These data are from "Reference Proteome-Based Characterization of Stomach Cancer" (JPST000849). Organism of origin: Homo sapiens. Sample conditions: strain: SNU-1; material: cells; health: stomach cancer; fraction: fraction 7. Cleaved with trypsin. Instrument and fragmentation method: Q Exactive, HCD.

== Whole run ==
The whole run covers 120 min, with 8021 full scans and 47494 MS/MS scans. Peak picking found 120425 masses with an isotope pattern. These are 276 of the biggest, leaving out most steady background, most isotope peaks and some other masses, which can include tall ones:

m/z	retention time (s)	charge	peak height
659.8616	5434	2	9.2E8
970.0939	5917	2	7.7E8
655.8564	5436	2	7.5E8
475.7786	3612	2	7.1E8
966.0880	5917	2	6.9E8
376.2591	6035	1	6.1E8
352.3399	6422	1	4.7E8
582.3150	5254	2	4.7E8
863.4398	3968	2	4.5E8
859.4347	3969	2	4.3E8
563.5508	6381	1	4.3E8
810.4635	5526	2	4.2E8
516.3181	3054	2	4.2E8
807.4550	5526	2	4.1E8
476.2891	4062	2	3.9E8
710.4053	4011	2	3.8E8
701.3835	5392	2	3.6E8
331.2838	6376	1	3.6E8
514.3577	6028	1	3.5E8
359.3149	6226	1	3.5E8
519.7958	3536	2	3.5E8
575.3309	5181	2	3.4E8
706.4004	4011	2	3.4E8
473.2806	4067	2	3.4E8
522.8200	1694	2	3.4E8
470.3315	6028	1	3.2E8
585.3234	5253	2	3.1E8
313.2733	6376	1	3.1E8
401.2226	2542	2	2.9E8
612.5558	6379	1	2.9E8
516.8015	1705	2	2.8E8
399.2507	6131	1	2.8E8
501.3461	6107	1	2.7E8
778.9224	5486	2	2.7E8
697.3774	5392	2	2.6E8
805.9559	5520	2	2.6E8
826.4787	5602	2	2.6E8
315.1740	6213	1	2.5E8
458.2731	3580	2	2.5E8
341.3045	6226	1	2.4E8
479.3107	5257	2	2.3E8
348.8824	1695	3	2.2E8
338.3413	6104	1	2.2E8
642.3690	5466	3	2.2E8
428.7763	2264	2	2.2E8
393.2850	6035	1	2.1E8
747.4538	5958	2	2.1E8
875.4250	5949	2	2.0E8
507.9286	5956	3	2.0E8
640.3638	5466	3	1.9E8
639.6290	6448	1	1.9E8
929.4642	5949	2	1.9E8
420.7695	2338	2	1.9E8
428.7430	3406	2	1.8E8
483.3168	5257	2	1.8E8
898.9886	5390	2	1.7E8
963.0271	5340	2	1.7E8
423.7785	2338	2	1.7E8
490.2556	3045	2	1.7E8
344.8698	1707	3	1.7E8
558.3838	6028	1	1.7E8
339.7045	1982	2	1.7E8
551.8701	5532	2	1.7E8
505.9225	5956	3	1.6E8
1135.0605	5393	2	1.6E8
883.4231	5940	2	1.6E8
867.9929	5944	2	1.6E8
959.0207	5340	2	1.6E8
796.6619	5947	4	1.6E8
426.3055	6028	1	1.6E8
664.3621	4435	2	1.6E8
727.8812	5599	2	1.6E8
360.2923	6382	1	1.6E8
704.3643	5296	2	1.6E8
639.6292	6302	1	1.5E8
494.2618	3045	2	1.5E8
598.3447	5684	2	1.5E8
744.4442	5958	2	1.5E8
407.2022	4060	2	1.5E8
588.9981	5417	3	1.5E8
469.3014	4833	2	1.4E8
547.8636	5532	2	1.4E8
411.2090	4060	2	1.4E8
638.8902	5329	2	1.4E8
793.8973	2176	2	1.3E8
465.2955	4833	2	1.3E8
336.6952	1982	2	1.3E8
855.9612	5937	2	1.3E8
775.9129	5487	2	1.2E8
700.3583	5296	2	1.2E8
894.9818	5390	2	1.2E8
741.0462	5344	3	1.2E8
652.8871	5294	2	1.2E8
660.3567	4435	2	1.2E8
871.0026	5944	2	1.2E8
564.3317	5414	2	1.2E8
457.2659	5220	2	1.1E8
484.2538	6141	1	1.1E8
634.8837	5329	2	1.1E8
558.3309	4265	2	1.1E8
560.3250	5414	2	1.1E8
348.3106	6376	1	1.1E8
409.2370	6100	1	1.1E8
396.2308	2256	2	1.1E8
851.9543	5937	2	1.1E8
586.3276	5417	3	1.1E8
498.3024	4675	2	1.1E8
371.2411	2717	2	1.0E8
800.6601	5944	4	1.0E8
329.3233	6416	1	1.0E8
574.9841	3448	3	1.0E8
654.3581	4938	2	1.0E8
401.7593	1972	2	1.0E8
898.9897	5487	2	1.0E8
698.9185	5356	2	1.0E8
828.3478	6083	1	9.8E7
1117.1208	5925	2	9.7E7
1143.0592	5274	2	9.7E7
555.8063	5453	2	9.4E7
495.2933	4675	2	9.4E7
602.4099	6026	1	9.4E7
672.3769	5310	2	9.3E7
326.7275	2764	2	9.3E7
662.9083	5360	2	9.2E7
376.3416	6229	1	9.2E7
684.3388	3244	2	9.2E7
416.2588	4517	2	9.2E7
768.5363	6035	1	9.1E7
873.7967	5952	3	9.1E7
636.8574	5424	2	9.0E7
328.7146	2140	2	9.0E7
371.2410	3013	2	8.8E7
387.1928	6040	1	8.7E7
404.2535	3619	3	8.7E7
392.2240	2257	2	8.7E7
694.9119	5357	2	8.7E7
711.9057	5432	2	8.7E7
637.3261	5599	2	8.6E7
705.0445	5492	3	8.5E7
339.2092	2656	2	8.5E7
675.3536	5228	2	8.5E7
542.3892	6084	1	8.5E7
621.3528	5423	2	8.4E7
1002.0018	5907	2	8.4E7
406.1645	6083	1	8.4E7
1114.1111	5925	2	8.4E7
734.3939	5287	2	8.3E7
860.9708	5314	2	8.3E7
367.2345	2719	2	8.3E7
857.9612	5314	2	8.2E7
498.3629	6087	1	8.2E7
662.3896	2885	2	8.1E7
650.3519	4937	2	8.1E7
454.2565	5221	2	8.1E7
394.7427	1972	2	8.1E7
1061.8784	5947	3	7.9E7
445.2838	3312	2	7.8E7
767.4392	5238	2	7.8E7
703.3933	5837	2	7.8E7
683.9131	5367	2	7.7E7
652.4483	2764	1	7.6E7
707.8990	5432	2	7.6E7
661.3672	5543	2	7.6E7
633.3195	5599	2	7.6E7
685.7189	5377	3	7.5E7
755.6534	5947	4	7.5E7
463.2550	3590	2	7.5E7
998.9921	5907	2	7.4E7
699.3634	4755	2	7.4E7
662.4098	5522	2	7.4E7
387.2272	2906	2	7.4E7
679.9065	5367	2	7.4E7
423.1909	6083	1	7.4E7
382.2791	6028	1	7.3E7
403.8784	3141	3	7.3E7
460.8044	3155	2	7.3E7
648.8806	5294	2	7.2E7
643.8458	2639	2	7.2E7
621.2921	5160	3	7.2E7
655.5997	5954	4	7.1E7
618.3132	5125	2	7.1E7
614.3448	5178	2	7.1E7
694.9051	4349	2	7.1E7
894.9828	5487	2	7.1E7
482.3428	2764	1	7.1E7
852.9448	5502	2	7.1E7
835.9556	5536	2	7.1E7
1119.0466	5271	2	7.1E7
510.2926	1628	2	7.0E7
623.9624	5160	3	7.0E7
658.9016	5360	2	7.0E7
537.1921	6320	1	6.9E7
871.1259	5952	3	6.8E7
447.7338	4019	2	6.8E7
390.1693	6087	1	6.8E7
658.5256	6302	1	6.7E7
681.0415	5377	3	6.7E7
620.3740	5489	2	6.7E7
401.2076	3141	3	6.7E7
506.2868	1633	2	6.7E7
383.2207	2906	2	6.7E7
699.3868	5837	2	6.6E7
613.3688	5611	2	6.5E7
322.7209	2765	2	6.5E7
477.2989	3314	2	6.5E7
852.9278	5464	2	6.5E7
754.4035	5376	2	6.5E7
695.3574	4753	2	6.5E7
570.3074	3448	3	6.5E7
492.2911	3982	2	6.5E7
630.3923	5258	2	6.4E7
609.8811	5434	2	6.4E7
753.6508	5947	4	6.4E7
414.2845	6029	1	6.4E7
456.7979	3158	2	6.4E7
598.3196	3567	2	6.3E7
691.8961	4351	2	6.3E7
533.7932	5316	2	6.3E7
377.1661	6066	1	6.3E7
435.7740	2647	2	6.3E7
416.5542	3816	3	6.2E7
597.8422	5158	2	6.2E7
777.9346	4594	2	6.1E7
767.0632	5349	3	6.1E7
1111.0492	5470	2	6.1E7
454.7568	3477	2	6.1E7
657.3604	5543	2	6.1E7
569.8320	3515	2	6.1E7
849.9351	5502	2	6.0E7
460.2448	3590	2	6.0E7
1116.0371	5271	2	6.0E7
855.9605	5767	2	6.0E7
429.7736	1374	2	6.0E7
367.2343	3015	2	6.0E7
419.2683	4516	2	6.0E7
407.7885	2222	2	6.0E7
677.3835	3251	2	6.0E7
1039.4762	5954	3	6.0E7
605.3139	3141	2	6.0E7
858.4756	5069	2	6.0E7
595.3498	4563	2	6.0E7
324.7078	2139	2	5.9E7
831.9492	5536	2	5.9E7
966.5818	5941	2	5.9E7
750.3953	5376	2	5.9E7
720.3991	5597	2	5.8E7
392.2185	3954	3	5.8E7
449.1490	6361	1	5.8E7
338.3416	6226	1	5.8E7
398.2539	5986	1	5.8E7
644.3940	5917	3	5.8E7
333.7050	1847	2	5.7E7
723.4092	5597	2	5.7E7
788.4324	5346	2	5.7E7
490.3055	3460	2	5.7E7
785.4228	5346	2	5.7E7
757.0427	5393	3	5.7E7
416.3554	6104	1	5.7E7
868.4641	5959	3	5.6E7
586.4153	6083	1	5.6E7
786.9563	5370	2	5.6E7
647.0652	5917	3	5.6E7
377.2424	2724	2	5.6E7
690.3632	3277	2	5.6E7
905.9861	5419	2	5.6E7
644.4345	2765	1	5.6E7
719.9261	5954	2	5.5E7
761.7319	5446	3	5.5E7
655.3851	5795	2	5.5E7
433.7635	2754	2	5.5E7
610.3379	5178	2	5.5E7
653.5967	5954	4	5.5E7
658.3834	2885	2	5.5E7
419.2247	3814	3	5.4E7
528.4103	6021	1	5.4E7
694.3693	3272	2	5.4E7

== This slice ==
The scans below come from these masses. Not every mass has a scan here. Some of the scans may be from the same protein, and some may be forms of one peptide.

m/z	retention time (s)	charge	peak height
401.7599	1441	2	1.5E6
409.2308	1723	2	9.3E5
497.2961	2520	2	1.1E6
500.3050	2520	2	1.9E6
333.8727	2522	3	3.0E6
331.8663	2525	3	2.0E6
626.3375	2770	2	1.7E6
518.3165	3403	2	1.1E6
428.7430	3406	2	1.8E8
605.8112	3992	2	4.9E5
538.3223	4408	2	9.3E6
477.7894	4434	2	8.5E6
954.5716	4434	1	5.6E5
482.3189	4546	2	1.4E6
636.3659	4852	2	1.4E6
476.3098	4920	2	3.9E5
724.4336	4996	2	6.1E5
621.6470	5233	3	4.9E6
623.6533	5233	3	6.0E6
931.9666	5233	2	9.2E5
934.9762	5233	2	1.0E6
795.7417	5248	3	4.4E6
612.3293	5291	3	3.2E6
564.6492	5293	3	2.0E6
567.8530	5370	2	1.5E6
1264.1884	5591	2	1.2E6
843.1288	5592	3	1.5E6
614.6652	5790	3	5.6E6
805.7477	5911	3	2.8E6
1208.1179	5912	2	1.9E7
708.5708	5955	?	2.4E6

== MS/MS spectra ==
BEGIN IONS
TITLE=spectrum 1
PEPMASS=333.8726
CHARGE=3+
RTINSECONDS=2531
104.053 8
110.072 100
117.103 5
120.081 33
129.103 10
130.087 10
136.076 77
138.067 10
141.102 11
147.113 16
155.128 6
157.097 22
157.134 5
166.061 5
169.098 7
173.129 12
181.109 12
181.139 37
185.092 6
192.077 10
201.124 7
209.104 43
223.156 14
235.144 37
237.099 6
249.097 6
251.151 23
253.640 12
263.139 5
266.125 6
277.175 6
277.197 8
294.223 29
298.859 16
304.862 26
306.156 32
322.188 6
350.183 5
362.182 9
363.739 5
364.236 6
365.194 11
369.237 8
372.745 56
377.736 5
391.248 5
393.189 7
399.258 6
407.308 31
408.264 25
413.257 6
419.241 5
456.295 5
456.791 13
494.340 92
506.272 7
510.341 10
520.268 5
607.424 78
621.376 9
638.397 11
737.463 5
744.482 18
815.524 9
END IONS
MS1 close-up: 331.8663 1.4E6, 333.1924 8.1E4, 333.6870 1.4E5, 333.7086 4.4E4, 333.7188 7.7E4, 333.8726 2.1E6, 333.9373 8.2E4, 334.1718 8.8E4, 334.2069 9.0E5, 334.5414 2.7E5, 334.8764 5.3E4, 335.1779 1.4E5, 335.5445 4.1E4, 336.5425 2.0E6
Peak identities: imm H at 110.07, int. PA-CO at 141.10, a2 at 157.10, int. PA at 169.10, int. LS-CO at 173.13, int. AH-CO at 181.11, y1 at 181.14, b2 at 185.09, int. LS at 201.12, int. AH at 209.10, int. HL-CO at 223.16, int. HL at 251.15, b5²⁺ at 253.64, y2-NH3 at 277.20, y2 at 294.22, y8³⁺ at 304.86, int. PAH at 306.16, int. AHL at 322.19, y6-H2O²⁺ at 363.74, y6-NH3²⁺ at 364.24, a4 at 365.19, y6²⁺ at 372.75, b4 at 393.19, y7-H2O²⁺ at 399.26, y3 at 407.31, y7²⁺ at 408.26, int. PAHL at 419.24, y8²⁺ at 456.79, y4 at 494.34, b5 at 506.27, y5 at 607.42, y6 at 744.48, y7 at 815.52
Sequence: SPAHLSLIR(+6.02) 99%
Source protein: Signal recognition particle subunit SRP72 (SRP72, O76094)

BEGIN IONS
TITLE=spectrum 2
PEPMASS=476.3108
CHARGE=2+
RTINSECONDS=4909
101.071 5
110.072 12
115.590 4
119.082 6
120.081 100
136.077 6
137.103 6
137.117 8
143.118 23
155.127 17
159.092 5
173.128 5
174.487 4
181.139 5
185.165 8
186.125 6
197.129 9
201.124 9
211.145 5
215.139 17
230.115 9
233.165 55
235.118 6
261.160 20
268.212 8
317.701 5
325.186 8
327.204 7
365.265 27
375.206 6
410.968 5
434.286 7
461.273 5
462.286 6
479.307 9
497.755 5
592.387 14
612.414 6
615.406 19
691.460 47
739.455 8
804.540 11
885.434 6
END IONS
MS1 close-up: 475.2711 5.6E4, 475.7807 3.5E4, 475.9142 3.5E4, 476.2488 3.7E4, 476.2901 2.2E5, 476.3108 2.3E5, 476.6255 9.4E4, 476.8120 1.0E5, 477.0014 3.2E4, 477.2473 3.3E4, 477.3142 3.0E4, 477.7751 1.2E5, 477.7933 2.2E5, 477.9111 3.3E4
Peak identities: imm F at 120.08, y1-H2O at 137.12, y1 at 155.13, int. PI at 211.15, a2 at 233.17, b2 at 261.16, y2 at 268.21, int. LNP at 325.19, int. VLN at 327.20, y3 at 365.27, y4 at 479.31, y5 at 592.39, y6 at 691.46, y7 at 804.54
Sequence: FLVLNPIK(+8.01) 99%
Source protein: MAP/microtubule affinity-regulating kinase 3 (MARK3, P27448)

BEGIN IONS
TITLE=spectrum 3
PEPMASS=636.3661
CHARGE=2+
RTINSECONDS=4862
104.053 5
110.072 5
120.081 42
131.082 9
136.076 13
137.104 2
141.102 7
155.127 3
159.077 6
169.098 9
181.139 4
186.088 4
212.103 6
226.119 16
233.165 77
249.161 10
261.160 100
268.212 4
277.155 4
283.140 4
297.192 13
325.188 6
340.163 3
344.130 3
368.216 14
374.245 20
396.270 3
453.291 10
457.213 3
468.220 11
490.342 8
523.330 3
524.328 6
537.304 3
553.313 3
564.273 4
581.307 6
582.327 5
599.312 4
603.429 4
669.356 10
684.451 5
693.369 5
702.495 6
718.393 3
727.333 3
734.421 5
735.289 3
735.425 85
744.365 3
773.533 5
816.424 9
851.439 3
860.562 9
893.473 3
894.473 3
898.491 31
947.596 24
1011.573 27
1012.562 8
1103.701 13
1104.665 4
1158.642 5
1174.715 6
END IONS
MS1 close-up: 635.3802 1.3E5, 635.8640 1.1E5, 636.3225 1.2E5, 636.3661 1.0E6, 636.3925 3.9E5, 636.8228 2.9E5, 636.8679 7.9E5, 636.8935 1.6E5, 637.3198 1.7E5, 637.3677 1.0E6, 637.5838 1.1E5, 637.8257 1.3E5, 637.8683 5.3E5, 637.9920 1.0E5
Peak identities: imm F at 120.08, imm Y at 136.08, y1 at 155.13, int. NA at 186.09, int. PN at 212.10, a2 at 233.17, int. LY-CO at 249.16, b2 at 261.16, y2 at 268.21, int. LY at 277.16, int. PNA at 283.14, int. PNAG at 340.16, y7²⁺ at 368.22, b3 at 374.25, y3 at 396.27, y4 at 453.29, int. PNAGQ at 468.22, y5 at 524.33, b4 at 537.30, int. PNAGQL at 581.31, y7-NH3 at 718.39, y7 at 735.43, y8 at 898.49, y9 at 1011.57, y10 at 1158.64
Sequence: IFLYPNAGQLK(+8.01) 99%
Source protein: Mitochondrial intermediate peptidase (MIPEP, Q99797)

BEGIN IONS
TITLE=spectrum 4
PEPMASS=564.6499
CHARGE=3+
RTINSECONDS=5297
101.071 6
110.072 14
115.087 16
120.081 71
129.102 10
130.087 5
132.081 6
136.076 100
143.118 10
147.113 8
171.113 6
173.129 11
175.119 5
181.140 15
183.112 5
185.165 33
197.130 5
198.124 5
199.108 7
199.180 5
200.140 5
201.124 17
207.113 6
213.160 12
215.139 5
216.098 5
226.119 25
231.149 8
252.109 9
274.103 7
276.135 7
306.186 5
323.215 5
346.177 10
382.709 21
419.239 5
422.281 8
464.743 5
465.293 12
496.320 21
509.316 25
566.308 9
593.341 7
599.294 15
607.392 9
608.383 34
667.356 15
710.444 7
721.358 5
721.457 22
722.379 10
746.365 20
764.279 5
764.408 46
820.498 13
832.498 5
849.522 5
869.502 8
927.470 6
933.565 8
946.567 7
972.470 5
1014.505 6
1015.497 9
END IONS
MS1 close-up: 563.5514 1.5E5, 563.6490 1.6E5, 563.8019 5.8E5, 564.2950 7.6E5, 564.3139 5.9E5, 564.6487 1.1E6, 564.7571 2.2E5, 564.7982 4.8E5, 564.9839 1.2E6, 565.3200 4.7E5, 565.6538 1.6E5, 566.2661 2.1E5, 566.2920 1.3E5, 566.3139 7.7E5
Peak identities: imm Q at 101.07, imm H at 110.07, imm F at 120.08, imm Y at 136.08, int. VA-CO at 143.12, int. VA at 171.11, y1 at 181.14, int. IV-CO at 185.17, int. PQ-CO at 198.12, int. IV at 213.16, int. PQ at 226.12, b2 at 252.11, y3-NH3 at 306.19, y3 at 323.22, y4 at 422.28, y5 at 509.32, b5 at 599.29, y6 at 608.38, y7 at 721.46, b6 at 746.37, y8-NH3 at 832.50, y8 at 849.52, y9 at 946.57
Sequence: HNIAYFPQIVSVAAR(+6.02) 99%
Source protein: Isochorismatase domain-containing protein 2 (ISOC2, Q96AB3)

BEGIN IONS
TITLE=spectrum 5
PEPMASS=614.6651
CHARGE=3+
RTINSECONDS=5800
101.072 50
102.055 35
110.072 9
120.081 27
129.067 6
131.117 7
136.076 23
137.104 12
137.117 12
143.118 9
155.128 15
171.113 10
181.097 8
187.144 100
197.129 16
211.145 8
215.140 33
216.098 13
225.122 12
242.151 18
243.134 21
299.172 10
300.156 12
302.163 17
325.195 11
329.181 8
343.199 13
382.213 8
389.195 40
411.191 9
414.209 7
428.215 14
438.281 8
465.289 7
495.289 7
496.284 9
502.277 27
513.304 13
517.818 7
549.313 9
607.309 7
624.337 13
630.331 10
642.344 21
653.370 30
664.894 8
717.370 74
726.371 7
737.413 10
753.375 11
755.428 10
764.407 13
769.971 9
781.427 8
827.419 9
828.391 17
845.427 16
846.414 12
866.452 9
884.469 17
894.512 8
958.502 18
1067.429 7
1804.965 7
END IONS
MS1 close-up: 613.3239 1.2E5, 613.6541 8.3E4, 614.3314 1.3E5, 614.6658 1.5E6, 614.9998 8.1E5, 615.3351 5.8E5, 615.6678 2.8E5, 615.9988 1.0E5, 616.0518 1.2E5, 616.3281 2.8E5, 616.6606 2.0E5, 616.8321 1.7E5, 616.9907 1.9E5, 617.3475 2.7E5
Peak identities: imm Q at 101.07, imm E at 102.06, y1-H2O at 137.12, int. GL-CO at 143.12, y1 at 155.13, int. GL at 171.11, a2 at 187.14, b2-H2O at 197.13, b2 at 215.14, int. QS at 216.10, int. LQ at 242.15, y4-NH3²⁺ at 243.13, int. LQG at 299.17, int. GLE at 300.16, y2 at 302.16, y3-CH4SO at 325.20, int. LQS at 329.18, b3 at 343.20, b4-H2O at 382.21, y3 at 389.20, y7-H2O²⁺ at 414.21, int. QGLE at 428.22, y4-CH4SO at 438.28, b5-H2O at 495.29, b5-NH3 at 496.28, y4 at 502.28, b5 at 513.30, b6-H2O at 624.34, y5 at 630.33, b6 at 642.34, y6-CH4SO at 653.37, y6 at 717.37, b7-H2O at 737.41, b7 at 755.43, y7-CH4SO at 781.43, y7-H2O at 827.42, y7-NH3 at 828.39, y7 at 845.43, b8-H2O at 866.45, b8 at 884.47, y8-CH4SO at 894.51, y8 at 958.50
Sequence: TLQGLEIELQSQLSM(+15.99)K(+8.01) 70% / TIQGLEIELQSQLSM(+15.99)K(+8.01) 25%
Source protein: Keratin, type I cytoskeletal 19 (KRT19, P08727) (or a close relative)

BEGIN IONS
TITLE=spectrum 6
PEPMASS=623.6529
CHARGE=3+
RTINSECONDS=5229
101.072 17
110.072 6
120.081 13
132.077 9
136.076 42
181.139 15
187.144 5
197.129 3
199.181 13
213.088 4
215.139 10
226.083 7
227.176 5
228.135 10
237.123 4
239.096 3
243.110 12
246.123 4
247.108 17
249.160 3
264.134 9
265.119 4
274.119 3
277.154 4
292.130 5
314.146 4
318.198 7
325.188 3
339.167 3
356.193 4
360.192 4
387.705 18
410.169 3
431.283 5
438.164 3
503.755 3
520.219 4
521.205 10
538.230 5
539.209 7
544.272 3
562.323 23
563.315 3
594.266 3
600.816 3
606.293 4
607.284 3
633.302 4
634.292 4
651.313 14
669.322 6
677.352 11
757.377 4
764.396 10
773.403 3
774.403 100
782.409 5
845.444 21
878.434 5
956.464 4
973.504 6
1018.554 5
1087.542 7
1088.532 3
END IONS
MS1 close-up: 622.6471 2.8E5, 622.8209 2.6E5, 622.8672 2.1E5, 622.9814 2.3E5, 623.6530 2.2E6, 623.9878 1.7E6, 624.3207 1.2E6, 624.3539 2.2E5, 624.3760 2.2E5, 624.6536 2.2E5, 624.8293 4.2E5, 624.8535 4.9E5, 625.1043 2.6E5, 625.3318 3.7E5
Peak identities: a1 at 101.07, imm H at 110.07, imm Y at 136.08, y1 at 181.14, int. TL-CO at 187.14, int. TL-H2O at 197.13, int. LL-CO at 199.18, int. PD at 213.09, int. TL at 215.14, int. LL at 227.18, int. LN at 228.14, int. YT-CO at 237.12, int. NQ at 243.11, int. YT-H2O at 247.11, a2 at 264.13, int. YT at 265.12, b2-H2O at 274.12, b2 at 292.13, int. NQA at 314.15, y2 at 318.20, int. LNQ at 356.19, y6²⁺ at 387.71, y3 at 431.28, b3-NH3 at 438.16, b4-H2O at 538.23, b4-NH3 at 539.21, y9²⁺ at 544.27, y4 at 562.32, y10²⁺ at 600.82, b5-H2O at 651.31, b5 at 669.32, y5 at 677.35, y6-NH3 at 757.38, b6-H2O at 764.40, y6 at 774.40, b6 at 782.41, y7 at 845.44, b7-H2O at 878.43, y8-NH3 at 956.46, y8 at 973.50, y9 at 1087.54
Sequence: QYYTLLNQAPDMLHR(+6.02) 99%
Source protein: Ras GTPase-activating protein-binding protein 1 (G3BP1, Q13283)

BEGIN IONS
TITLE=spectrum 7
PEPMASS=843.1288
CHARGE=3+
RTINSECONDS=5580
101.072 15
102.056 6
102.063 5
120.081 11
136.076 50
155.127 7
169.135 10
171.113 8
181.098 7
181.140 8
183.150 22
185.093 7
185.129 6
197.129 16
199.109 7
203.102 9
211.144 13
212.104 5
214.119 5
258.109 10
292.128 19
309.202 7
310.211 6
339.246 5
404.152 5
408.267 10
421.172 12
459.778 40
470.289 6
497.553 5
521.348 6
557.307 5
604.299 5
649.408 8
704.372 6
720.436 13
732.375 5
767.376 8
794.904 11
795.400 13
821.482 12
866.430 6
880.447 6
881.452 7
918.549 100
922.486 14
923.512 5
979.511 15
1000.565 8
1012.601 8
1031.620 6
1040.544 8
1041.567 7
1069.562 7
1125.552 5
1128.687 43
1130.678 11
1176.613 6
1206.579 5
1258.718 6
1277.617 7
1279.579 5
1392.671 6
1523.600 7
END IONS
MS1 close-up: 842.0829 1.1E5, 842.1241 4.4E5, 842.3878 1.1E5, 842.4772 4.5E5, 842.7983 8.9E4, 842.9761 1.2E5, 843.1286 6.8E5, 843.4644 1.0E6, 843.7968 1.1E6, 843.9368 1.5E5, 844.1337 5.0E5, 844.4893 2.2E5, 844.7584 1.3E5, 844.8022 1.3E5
Peak identities: imm Q at 101.07, imm E at 102.06, imm Y at 136.08, int. PT-CO at 171.11, int. PT-H2O at 181.10, y1 at 181.14, int. PI-CO at 183.15, b2 at 185.13, int. PT at 199.11, int. PI at 211.14, int. QE at 258.11, int. QY at 292.13, y2 at 309.20, y3 at 408.27, int. YQE at 421.17, y8²⁺ at 459.78, y4 at 521.35, b5 at 604.30, y5 at 649.41, y6 at 720.44, b6 at 767.38, y7 at 821.48, b7 at 880.45, b7 isotope at 881.45, y8 at 918.55, b8 at 979.51, y9 at 1031.62, b9-NH3 at 1125.55, y10 at 1128.69
Sequence: LAQQYYLVYQEPIPTAQLVQR(+6.02) 99%
Source protein: Proteasome subunit alpha type-2 (PSMA2, P25787)

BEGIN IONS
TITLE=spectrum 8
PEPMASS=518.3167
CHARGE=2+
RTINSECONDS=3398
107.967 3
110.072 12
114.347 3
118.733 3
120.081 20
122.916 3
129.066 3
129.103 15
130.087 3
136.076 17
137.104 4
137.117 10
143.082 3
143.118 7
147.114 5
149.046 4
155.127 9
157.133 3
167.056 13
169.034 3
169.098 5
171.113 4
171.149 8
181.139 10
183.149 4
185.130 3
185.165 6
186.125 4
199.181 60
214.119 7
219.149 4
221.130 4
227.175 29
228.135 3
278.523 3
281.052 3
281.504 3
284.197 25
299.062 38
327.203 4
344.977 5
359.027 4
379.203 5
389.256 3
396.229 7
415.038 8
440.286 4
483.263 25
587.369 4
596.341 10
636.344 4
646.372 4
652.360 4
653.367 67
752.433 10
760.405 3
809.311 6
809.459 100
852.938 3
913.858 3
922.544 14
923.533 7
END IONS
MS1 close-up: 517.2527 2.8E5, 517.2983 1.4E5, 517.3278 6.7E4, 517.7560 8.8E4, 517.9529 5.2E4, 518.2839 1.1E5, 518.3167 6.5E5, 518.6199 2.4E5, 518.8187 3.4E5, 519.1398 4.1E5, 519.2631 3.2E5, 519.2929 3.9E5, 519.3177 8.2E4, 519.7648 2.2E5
Peak identities: int. LG-CO at 143.12, int. LG at 171.11, y1 at 181.14, a2 at 199.18, int. GVG at 214.12, y2-NH3 at 221.13, b2 at 227.18, b3 at 284.20, int. LGVG at 327.20, y4-NH3 at 379.20, y4 at 396.23, b5 at 440.29, y5 at 483.26, y6 at 596.34, y7-NH3 at 636.34, y7 at 653.37, y8 at 752.43, y9 at 809.46, y10 at 922.54
Sequence: ILGVGISTGGR(+6.02) 99%
Source protein: Bifunctional UDP-N-acetylglucosamine 2-epimerase/N-acetylmannosamine kinase (GNE, Q9Y223)

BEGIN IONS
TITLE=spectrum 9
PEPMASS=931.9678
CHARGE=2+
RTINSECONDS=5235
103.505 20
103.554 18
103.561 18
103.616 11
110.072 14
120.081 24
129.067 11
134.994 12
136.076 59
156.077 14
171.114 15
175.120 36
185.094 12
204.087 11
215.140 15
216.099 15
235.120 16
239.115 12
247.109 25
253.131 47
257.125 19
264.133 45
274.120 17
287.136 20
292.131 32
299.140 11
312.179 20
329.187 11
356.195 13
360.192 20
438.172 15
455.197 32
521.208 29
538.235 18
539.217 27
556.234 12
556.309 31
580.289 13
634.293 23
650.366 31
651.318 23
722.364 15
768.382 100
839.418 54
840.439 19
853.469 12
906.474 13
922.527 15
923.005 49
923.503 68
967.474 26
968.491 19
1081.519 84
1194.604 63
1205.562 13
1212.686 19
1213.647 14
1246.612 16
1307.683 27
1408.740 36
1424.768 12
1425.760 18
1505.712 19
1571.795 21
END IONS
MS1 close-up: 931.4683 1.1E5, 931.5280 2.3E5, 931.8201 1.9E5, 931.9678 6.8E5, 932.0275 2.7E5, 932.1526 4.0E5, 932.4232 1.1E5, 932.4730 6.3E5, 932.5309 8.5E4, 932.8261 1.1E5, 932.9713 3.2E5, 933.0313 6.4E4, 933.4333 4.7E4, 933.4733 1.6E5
Relative to scan 6, this peptide measures about 6.02 Da lighter. Recurring here: scan 6's b2. Shifted by that mass: that scan's y1 to 175.12, y2 to 312.18, y4 to 556.31, y6 to 768.38, y7 to 839.42.
Peak identities: imm H at 110.07, imm Y at 136.08, y1 at 175.12, int. TL at 215.14, a2 at 264.13, b2-H2O at 274.12, b2 at 292.13, y2 at 312.18, int. LNQ at 356.20, b3-NH3 at 438.17, b3 at 455.20, b4-H2O at 538.24, b4-NH3 at 539.22, b4 at 556.23, y4 at 556.31, b5-H2O at 651.32, y6 at 768.38, y7 at 839.42, y8 at 967.47, y9 at 1081.52, y10 at 1194.60, y11 at 1307.68, y12 at 1408.74, y13 at 1571.80
Sequence: QYYTLLNQAPDMLHR 99%
Source protein: Ras GTPase-activating protein-binding protein 1 (G3BP1, Q13283)

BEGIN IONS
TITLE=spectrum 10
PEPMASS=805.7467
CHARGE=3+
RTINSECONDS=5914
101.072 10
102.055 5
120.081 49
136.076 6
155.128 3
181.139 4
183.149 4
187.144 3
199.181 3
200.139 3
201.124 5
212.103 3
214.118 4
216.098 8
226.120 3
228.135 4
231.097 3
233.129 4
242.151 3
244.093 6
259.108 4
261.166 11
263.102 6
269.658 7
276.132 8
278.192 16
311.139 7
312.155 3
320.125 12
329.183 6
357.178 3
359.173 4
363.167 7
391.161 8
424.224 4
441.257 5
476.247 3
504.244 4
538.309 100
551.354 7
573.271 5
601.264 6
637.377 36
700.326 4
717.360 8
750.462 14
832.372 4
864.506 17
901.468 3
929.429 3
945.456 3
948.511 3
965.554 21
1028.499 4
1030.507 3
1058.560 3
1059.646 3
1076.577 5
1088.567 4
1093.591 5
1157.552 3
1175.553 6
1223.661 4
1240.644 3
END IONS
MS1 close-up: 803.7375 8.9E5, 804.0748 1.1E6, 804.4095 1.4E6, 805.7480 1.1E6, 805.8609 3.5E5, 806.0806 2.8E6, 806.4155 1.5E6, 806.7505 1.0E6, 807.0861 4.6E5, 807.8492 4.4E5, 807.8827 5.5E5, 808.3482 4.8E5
Peak identities: imm Q at 101.07, imm E at 102.06, imm F at 120.08, imm Y at 136.08, y1 at 181.14, int. LN-CO at 200.14, int. NV at 214.12, int. TN at 216.10, int. LN at 228.14, int. TE at 231.10, int. GAL at 242.15, int. DGA at 244.09, y2-NH3 at 261.17, b2 at 263.10, y4²⁺ at 269.66, int. FQ at 276.13, y2 at 278.19, b3 at 320.13, int. TNL at 329.18, int. DGAL at 357.18, a4 at 363.17, b4 at 391.16, y3-NH3 at 424.22, y3 at 441.26, b5 at 504.24, y4 at 538.31, b6-NH3 at 601.26, y5 at 637.38, b7-NH3 at 700.33, b7 at 717.36, y6 at 750.46, y7 at 864.51, b9 at 945.46, y8 at 965.55, b10-H2O at 1028.50, y9-NH3 at 1076.58, b11-H2O at 1157.55, b11 at 1175.55, y10-NH3 at 1223.66
Sequence: FDGALNVDLTEFQTNLVPYPR(+6.02) 99%
Source protein: Tubulin alpha-1B chain (TUBA1B, P68363) (or a close relative)

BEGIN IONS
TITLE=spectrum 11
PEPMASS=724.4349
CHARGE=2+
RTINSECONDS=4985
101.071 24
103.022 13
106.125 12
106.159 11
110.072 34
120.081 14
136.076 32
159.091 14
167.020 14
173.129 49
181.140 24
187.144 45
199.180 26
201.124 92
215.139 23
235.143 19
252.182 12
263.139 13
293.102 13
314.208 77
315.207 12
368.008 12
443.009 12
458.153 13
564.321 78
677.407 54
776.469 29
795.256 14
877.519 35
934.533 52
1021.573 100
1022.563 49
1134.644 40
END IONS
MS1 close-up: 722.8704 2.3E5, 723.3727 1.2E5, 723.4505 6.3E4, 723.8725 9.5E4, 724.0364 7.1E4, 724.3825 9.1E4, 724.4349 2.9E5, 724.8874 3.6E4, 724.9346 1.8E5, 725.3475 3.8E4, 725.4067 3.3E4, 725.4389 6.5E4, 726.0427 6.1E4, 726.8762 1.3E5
Peak identities: imm Q at 101.07, a2 at 173.13, y1 at 181.14, b2 at 201.12, b3 at 314.21, y5 at 564.32, y6 at 677.41, y7 at 776.47, y8 at 877.52, y9 at 934.53, y10 at 1021.57, y11 at 1134.64
Sequence: SIILSGTVLPSAQR(+6.02) 50% / SILLSGTVLPSAQR(+6.02) 50%
Source protein: Galectin-9B (LGALS9B, Q3B8N2) (or a close relative)

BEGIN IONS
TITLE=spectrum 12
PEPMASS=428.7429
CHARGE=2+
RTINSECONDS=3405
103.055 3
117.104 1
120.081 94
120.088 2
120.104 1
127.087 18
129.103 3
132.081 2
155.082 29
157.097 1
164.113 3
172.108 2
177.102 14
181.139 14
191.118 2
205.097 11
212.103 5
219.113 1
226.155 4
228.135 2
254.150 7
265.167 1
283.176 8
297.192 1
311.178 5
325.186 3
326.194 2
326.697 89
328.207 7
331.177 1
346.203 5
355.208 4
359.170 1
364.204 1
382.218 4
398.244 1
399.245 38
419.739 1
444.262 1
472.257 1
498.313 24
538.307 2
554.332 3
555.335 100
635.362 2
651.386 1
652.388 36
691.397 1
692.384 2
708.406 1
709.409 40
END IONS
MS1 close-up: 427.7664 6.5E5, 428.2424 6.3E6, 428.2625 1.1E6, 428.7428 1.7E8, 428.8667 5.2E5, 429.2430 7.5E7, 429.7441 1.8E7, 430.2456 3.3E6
Peak identities: imm F at 120.08, int. GP-CO at 127.09, int. GV-CO at 129.10, int. GP at 155.08, int. GV at 157.10, y1-NH3 at 164.11, a2 at 177.10, y1 at 181.14, int. AF-CO at 191.12, b2 at 205.10, int. GPG at 212.10, int. AF at 219.11, int. GVA at 228.14, int. PGV at 254.15, y2-NH3 at 311.18, int. PGVA at 325.19, y6²⁺ at 326.70, y2 at 328.21, a4 at 331.18, y7²⁺ at 355.21, b4 at 359.17, y3-NH3 at 382.22, y3 at 399.25, p-H2O²⁺ at 419.74, int. PGVAF at 472.26, y4 at 498.31, y5-NH3 at 538.31, y5 at 555.34, y6-NH3 at 635.36, y6 at 652.39, y7-NH3 at 692.38, y7 at 709.41
Sequence: FGPGVAFR(+6.02) 99%
Source protein: Keratin, type I cytoskeletal 19 (KRT19, P08727) (or a close relative)

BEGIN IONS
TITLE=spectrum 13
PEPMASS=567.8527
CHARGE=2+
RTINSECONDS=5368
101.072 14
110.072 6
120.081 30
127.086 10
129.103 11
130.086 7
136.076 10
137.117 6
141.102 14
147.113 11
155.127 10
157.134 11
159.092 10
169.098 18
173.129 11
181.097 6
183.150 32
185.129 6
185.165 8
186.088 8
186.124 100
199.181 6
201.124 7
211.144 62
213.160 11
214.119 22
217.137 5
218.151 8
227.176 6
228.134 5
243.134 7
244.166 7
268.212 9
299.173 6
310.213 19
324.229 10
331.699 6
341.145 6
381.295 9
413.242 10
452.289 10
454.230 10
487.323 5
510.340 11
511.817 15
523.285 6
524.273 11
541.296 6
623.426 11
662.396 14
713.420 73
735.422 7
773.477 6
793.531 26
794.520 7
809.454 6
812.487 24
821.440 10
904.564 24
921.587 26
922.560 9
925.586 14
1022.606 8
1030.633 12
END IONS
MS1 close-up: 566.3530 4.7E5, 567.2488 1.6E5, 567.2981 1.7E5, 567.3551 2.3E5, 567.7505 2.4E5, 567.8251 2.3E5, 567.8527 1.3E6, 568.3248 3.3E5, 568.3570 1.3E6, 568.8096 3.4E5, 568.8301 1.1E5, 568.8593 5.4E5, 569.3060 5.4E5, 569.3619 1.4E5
Peak identities: imm Q at 101.07, y1-H2O at 137.12, y1 at 155.13, a2 at 186.12, b2 at 214.12, y2 at 268.21, int. QGI at 299.17, y3 at 381.30, int. GIIE at 413.24, y8-H2O²⁺ at 452.29, y4 at 510.34, y5 at 623.43, y7 at 793.53, y8-NH3 at 904.56, y8 at 921.59
Sequence: NVQGIIEILK(+8.01) 99%
Source protein: Leucine-rich PPR motif-containing protein, mitochondrial (LRPPRC, P42704)

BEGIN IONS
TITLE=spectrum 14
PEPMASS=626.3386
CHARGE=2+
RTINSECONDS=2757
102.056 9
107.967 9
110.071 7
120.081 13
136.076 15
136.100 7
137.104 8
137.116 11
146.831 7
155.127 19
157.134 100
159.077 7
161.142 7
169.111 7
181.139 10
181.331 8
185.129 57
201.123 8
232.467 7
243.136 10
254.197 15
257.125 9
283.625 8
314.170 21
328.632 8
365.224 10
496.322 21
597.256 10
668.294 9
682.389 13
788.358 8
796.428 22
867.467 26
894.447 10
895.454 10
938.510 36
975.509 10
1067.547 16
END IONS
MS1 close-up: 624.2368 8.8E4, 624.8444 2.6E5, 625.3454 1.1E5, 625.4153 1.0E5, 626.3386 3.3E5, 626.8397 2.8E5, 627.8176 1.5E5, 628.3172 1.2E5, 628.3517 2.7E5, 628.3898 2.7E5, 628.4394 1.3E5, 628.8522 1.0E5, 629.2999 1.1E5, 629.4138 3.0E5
Peak identities: imm E at 102.06, y1-H2O at 137.12, y1 at 155.13, a2 at 157.13, b2 at 185.13, int. LE at 243.14, y2 at 254.20, int. AAN at 257.13, b3 at 314.17, y3-H2O at 365.22, y4 at 496.32, y6 at 682.39, y7 at 796.43, y8 at 867.47, y9 at 938.51, y10 at 1067.55
Sequence: ALEAANGELEVK(+8.01) 99%
Source protein: Keratin, type I cytoskeletal 19 (KRT19, P08727) (or a close relative)

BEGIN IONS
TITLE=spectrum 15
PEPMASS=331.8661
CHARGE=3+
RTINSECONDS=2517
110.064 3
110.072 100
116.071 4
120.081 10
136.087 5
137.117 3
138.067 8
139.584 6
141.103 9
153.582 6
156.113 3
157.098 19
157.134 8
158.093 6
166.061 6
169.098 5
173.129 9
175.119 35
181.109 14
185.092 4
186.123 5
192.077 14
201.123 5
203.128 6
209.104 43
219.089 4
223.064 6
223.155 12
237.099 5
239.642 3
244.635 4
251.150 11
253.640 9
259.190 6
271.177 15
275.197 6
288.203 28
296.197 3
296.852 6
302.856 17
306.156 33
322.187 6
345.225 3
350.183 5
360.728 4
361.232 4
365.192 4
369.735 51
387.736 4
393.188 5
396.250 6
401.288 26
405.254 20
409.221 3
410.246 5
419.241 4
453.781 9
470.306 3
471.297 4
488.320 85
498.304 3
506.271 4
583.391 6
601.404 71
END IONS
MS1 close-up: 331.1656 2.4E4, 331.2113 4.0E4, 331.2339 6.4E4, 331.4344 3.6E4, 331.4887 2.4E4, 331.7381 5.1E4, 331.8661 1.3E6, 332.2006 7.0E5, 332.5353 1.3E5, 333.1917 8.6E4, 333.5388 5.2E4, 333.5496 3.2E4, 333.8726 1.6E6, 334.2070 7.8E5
Compared with scan 1, this peptide measures about 6.02 Da lighter. The peaks in common include that scan's b2, b4, b5 and b5²⁺. Moved by the same mass: scan 1's y1 to 175.12, y2 to 288.20, y3 to 401.29, y4 to 488.32, y5 to 601.40.
Peak identities: imm H at 110.07, int. PA-CO at 141.10, a2 at 157.10, y1-NH3 at 158.09, int. PA at 169.10, int. LS-CO at 173.13, y1 at 175.12, int. AH-CO at 181.11, b2 at 185.09, int. LS at 201.12, int. AH at 209.10, int. HL-CO at 223.16, b5-H2O²⁺ at 244.64, int. HL at 251.15, b5²⁺ at 253.64, y2-NH3 at 271.18, y2 at 288.20, y8³⁺ at 302.86, int. PAH at 306.16, int. AHL at 322.19, y6-H2O²⁺ at 360.73, a4 at 365.19, y6²⁺ at 369.74, b4 at 393.19, y7-H2O²⁺ at 396.25, y3 at 401.29, y7²⁺ at 405.25, int. AHLS at 409.22, int. PAHL at 419.24, y8²⁺ at 453.78, y4-H2O at 470.31, y4-NH3 at 471.30, y4 at 488.32, b5 at 506.27, y5-H2O at 583.39, y5 at 601.40
Sequence: SPAHLSLIR 99%
Source protein: Signal recognition particle subunit SRP72 (SRP72, O76094)

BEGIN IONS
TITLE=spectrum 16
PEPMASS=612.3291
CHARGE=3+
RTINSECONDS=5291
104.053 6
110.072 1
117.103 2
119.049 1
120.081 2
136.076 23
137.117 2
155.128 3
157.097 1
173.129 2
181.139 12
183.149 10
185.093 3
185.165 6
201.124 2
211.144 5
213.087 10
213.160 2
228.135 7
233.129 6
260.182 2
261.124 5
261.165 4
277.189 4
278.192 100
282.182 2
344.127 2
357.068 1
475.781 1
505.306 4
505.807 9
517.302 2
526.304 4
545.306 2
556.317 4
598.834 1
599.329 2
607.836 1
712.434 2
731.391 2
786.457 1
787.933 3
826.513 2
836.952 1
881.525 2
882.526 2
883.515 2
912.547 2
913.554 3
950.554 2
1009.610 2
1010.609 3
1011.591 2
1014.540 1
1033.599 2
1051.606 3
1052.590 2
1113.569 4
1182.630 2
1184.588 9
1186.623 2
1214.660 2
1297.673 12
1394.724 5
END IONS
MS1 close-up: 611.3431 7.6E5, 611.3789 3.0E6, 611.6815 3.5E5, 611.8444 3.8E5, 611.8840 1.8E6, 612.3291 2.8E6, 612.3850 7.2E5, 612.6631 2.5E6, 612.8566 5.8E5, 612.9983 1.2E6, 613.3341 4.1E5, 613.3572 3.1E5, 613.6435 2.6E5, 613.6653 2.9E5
Peak identities: imm M at 104.05, imm F at 120.08, imm Y at 136.08, y1 at 181.14, int. PL-CO at 183.15, int. PD-CO at 185.09, int. PL at 211.14, int. PD at 213.09, a2 at 233.13, y2-H2O at 260.18, b2 at 261.12, y2-NH3 at 261.17, y2 at 278.19, int. PLA at 282.18, int. MPD at 344.13, b8²⁺ at 475.78, b5-H2O at 526.30, b10-H2O²⁺ at 598.83, b10-NH3²⁺ at 599.33, b10²⁺ at 607.84, y12²⁺ at 731.39, b7-NH3 at 786.46, y13²⁺ at 787.93, b8 at 950.55, b10 at 1214.66
Sequence: YPLAVR(+6.02)PFYTMPDPR(+6.02) 60% / none of these 40%
Source protein: Aspartate--tRNA ligase, cytoplasmic (DARS1, P14868), if the peptide is right

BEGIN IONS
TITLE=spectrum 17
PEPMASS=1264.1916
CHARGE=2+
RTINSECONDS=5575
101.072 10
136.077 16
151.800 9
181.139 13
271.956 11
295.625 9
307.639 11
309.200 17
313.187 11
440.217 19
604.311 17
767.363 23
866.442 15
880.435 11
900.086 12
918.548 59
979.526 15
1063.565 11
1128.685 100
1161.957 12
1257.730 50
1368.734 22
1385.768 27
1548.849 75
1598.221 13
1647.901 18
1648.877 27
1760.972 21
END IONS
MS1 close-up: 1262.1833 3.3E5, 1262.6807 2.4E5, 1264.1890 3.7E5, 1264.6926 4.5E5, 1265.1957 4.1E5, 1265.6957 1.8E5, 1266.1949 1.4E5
Same neutral mass as scan 7, in a different charge state and at about the same time. The peaks in common include that scan's b5, b6, b8, y1, y2, y8 and y10.
Peak identities: imm Q at 101.07, imm Y at 136.08, y1 at 181.14, y2 at 309.20, b3 at 313.19, int. YYL at 440.22, b5 at 604.31, b6 at 767.36, y8 at 918.55, b8 at 979.53, y10 at 1128.69, y11 at 1257.73, y12 at 1385.77, y13 at 1548.85, y14 at 1647.90
Sequence: LAQQYYLVYQEPIPTAQLVQR(+6.02) 99%
Source protein: Proteasome subunit alpha type-2 (PSMA2, P25787)

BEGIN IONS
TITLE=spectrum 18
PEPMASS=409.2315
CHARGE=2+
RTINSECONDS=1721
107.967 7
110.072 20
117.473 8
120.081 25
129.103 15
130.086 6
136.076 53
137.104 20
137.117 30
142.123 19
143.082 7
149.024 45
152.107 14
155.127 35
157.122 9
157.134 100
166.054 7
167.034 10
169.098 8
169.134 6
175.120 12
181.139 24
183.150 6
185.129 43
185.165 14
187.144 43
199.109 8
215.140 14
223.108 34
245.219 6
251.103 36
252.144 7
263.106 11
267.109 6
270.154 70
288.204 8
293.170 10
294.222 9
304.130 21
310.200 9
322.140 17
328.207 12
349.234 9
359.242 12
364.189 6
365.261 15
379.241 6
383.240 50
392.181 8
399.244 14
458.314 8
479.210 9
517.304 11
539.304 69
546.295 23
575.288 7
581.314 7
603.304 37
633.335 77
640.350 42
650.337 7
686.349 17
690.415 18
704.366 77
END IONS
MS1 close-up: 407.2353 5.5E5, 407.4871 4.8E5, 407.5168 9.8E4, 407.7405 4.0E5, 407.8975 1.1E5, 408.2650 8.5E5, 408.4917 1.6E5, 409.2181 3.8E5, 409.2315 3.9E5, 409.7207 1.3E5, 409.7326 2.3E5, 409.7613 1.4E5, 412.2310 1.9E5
Peak identities: imm Y at 136.08, y1-H2O at 137.12, y1 at 155.13, a2 at 157.13, b2 at 185.13, y2-H2O at 252.14, y2 at 270.15, int. ASY-H2O at 304.13, int. ASY at 322.14, int. SYL at 364.19, y3 at 383.24, int. YLD at 392.18, y4 at 546.30, y5 at 633.34, y6 at 704.37
Sequence: LASYLDK(+8.01) 99%
Source protein: Keratin, type I cytoskeletal 19 (KRT19, P08727) (or a close relative)

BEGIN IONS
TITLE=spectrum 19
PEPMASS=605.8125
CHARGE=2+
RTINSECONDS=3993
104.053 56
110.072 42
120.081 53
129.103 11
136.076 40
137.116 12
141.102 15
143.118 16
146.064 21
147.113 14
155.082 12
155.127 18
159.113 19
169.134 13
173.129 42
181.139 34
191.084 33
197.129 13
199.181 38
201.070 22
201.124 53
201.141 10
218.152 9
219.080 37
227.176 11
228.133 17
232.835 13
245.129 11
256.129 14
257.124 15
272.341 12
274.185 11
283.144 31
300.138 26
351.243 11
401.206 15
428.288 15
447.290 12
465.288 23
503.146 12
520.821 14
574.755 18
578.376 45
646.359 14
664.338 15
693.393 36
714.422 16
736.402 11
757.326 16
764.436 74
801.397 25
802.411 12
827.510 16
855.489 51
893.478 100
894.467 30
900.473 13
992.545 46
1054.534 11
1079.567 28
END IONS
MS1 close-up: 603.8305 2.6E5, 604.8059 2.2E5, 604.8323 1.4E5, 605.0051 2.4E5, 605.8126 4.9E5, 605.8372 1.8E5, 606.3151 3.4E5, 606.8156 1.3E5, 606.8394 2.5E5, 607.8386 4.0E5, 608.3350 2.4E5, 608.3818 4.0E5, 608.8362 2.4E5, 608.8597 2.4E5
Peak identities: imm M at 104.05, y1 at 181.14, a2 at 191.08, b2-H2O at 201.07, b2 at 219.08, b3-H2O at 300.14, y3 at 351.24, y4 at 465.29, y5 at 578.38, y6 at 693.39, y7 at 764.44, y8 at 893.48, y9 at 992.55, y10 at 1079.57
Sequence: MSVEADINGLR(+6.02) 99%
Source protein: Keratin, type I cytoskeletal 19 (KRT19, P08727) (or a close relative)

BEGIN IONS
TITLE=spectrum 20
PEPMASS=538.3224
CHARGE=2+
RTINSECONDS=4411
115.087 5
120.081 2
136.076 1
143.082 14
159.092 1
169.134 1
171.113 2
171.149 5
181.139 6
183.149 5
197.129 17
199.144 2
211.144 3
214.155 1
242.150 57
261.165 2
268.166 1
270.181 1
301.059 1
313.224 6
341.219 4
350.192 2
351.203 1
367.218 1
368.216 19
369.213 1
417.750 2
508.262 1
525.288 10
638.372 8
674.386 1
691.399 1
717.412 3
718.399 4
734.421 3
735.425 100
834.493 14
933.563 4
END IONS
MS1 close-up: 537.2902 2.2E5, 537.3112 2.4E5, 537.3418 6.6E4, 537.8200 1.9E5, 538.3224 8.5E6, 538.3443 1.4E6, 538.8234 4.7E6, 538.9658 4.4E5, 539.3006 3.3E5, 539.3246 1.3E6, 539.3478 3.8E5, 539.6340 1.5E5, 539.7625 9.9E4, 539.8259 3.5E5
Peak identities: a2 at 115.09, b2 at 143.08, imm W at 159.09, int. VP-CO at 169.13, int. AV at 171.11, int. VV-CO at 171.15, y1 at 181.14, int. PL-CO at 183.15, int. VP at 197.13, int. VV at 199.14, int. PL at 211.14, a3 at 214.16, b3 at 242.15, int. PLG at 268.17, int. AVV at 270.18, a4 at 313.22, b4 at 341.22, y2-NH3 at 350.19, y2 at 367.22, y6²⁺ at 368.22, int. PLGT at 369.21, y7²⁺ at 417.75, y4-NH3 at 508.26, y4 at 525.29, y5 at 638.37, y6-H2O at 717.41, y6-NH3 at 718.40, y6 at 735.43, y7 at 834.49, y8 at 933.56
Sequence: AAVVPLGTWR(+6.02) 99%
Source protein: 3-beta-hydroxysteroid-Delta(8),Delta(7)-isomerase (EBP, Q15125)

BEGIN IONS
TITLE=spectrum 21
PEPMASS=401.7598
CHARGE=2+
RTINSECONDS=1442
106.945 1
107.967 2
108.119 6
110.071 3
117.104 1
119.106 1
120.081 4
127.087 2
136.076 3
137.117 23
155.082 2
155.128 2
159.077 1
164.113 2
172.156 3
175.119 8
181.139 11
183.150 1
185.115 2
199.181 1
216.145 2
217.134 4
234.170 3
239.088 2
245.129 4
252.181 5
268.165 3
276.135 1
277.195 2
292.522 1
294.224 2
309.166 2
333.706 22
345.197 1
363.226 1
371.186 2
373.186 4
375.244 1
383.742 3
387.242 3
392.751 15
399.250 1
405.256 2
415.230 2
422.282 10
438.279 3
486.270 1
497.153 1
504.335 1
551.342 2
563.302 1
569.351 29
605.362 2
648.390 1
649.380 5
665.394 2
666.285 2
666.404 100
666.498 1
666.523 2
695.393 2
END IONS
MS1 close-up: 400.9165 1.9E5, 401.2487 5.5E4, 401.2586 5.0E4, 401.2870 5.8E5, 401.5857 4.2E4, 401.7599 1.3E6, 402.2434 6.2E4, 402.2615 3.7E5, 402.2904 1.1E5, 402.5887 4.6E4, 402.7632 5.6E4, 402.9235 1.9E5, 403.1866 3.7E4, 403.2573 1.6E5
Peak identities: imm F at 120.08, int. PG-CO at 127.09, y1-H2O at 137.12, int. PG at 155.08, y1 at 155.13, int. FP-CO at 217.13, b2 at 234.17, int. FP at 245.13, y2 at 252.18, int. PGI at 268.17, y6²⁺ at 333.71, b4-NH3 at 387.24, p-H2O²⁺ at 392.75, y3 at 399.25, int. PGIF at 415.23, b5 at 551.34, y5 at 569.35, b6 at 648.39, y6-NH3 at 649.38, y6 at 666.40
Sequence: K(+8.01)PGIFPK(+8.01) 85% / none of these 15%
Source protein: La-related protein 7 (LARP7, Q4G0J3)

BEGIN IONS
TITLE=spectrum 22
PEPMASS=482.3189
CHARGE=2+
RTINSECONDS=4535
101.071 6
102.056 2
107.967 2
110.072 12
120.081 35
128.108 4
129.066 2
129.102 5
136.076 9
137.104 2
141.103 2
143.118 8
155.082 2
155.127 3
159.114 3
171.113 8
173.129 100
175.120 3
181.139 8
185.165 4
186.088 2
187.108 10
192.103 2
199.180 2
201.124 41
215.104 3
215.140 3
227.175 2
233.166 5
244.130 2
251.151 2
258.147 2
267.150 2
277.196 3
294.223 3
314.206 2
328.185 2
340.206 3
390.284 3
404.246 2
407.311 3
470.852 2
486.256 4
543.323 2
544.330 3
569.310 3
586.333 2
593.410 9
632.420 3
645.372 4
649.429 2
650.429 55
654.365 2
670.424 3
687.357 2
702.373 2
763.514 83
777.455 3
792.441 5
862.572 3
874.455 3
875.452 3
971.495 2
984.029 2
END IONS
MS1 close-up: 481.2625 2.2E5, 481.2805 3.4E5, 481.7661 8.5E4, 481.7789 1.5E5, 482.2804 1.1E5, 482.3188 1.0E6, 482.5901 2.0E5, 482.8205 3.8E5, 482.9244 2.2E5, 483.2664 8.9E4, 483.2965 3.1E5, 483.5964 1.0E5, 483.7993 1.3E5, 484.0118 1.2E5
Peak identities: int. IG-CO at 143.12, int. SV-CO at 159.11, int. IG at 171.11, a2 at 173.13, y1 at 181.14, int. SV at 187.11, int. LL-CO at 199.18, b2 at 201.12, int. LL at 227.18, int. GSV at 244.13, int. IGS at 258.15, y2-NH3 at 277.20, y2 at 294.22, b3 at 314.21, y3-NH3 at 390.28, y3 at 407.31, y5 at 593.41, y6-H2O at 632.42, y6 at 650.43, y7 at 763.51, y8 at 862.57
Sequence: TVIGSVLLR(+6.02) 99%
Source protein: AP-3 complex subunit beta-1 (AP3B1, O00203)

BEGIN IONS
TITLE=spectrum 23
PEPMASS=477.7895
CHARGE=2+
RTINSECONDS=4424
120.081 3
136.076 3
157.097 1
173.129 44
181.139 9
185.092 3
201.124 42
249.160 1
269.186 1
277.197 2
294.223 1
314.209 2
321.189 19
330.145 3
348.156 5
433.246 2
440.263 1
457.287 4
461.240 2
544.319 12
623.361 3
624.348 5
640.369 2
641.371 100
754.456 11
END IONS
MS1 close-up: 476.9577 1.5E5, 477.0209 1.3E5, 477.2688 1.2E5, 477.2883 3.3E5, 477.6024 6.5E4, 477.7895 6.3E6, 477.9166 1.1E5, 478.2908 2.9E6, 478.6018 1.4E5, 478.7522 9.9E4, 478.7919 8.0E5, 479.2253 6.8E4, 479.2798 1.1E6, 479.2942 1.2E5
Peak identities: imm Y at 136.08, int. PS-CO at 157.10, a2 at 173.13, y1 at 181.14, int. PS at 185.09, b2 at 201.12, y2-NH3 at 277.20, y2 at 294.22, b3 at 314.21, y5²⁺ at 321.19, int. PSY-H2O at 330.15, int. PSY at 348.16, y3-NH3 at 440.26, y3 at 457.29, int. IPSY at 461.24, y4 at 544.32, y5-H2O at 623.36, y5-NH3 at 624.35, y5 at 641.37, y6 at 754.46
Sequence: SLIPSYIR(+6.02) 99%
Source protein: Ras-related protein Rab-6A (RAB6A, P20340) (or a close relative)

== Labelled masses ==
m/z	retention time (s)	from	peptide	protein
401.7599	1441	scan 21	K(+8.01)PGIFPK(+8.01)	LARP7
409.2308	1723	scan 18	LASYLDK(+8.01)	KRT19 (or a close relative)
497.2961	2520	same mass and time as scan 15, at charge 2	SPAHLSLIR	SRP72
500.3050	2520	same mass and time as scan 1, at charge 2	SPAHLSLIR(+6.02)	SRP72
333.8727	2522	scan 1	SPAHLSLIR(+6.02)	SRP72
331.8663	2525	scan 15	SPAHLSLIR	SRP72
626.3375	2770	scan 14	ALEAANGELEVK(+8.01)	KRT19 (or a close relative)
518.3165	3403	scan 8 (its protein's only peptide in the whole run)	ILGVGISTGGR(+6.02)	GNE (rests on one peptide)
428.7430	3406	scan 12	FGPGVAFR(+6.02)	KRT19 (or a close relative)
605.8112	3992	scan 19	MSVEADINGLR(+6.02)	KRT19 (or a close relative)
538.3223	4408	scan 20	AAVVPLGTWR(+6.02)	EBP
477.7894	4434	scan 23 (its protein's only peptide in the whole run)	SLIPSYIR(+6.02)	RAB6A (or a close relative) (rests on one peptide)
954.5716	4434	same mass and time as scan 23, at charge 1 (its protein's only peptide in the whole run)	SLIPSYIR(+6.02)	RAB6A (or a close relative) (rests on one peptide)
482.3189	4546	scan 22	TVIGSVLLR(+6.02)	AP3B1
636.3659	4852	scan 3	IFLYPNAGQLK(+8.01)	MIPEP
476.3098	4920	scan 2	FLVLNPIK(+8.01)	MARK3
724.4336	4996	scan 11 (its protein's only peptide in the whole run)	SIILSGTVLPSAQR(+6.02) (I or L uncertain)	LGALS9B (or a close relative) (rests on one peptide)
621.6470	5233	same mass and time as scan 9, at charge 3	QYYTLLNQAPDMLHR	G3BP1
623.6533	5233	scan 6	QYYTLLNQAPDMLHR(+6.02)	G3BP1
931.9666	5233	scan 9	QYYTLLNQAPDMLHR	G3BP1
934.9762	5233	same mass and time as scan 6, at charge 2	QYYTLLNQAPDMLHR(+6.02)	G3BP1
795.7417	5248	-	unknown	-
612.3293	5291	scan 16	YPLAVR(+6.02)PFYTMPDPR(+6.02) (uncertain)	DARS1, if the peptide is right
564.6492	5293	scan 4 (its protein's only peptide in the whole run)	HNIAYFPQIVSVAAR(+6.02)	ISOC2 (rests on one peptide)
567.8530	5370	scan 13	NVQGIIEILK(+8.01)	LRPPRC
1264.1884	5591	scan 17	LAQQYYLVYQEPIPTAQLVQR(+6.02)	PSMA2
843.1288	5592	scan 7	LAQQYYLVYQEPIPTAQLVQR(+6.02)	PSMA2
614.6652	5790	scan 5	TLQGLEIELQSQLSM(+15.99)K(+8.01) (I or L uncertain)	KRT19 (or a close relative)
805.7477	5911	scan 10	FDGALNVDLTEFQTNLVPYPR(+6.02)	TUBA1B (or a close relative)
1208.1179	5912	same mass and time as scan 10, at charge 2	FDGALNVDLTEFQTNLVPYPR(+6.02)	TUBA1B (or a close relative)
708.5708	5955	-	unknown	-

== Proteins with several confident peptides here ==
- Scans 5, 12, 14, 18 and 19: 5 peptides of Keratin, type I cytoskeletal 19 (KRT19, P08727). These scans cover residues 25-32, 91-97, 100-111, 177-187 and 302-317 of its 400 residues. 3 of the peptides could also come from a close relative.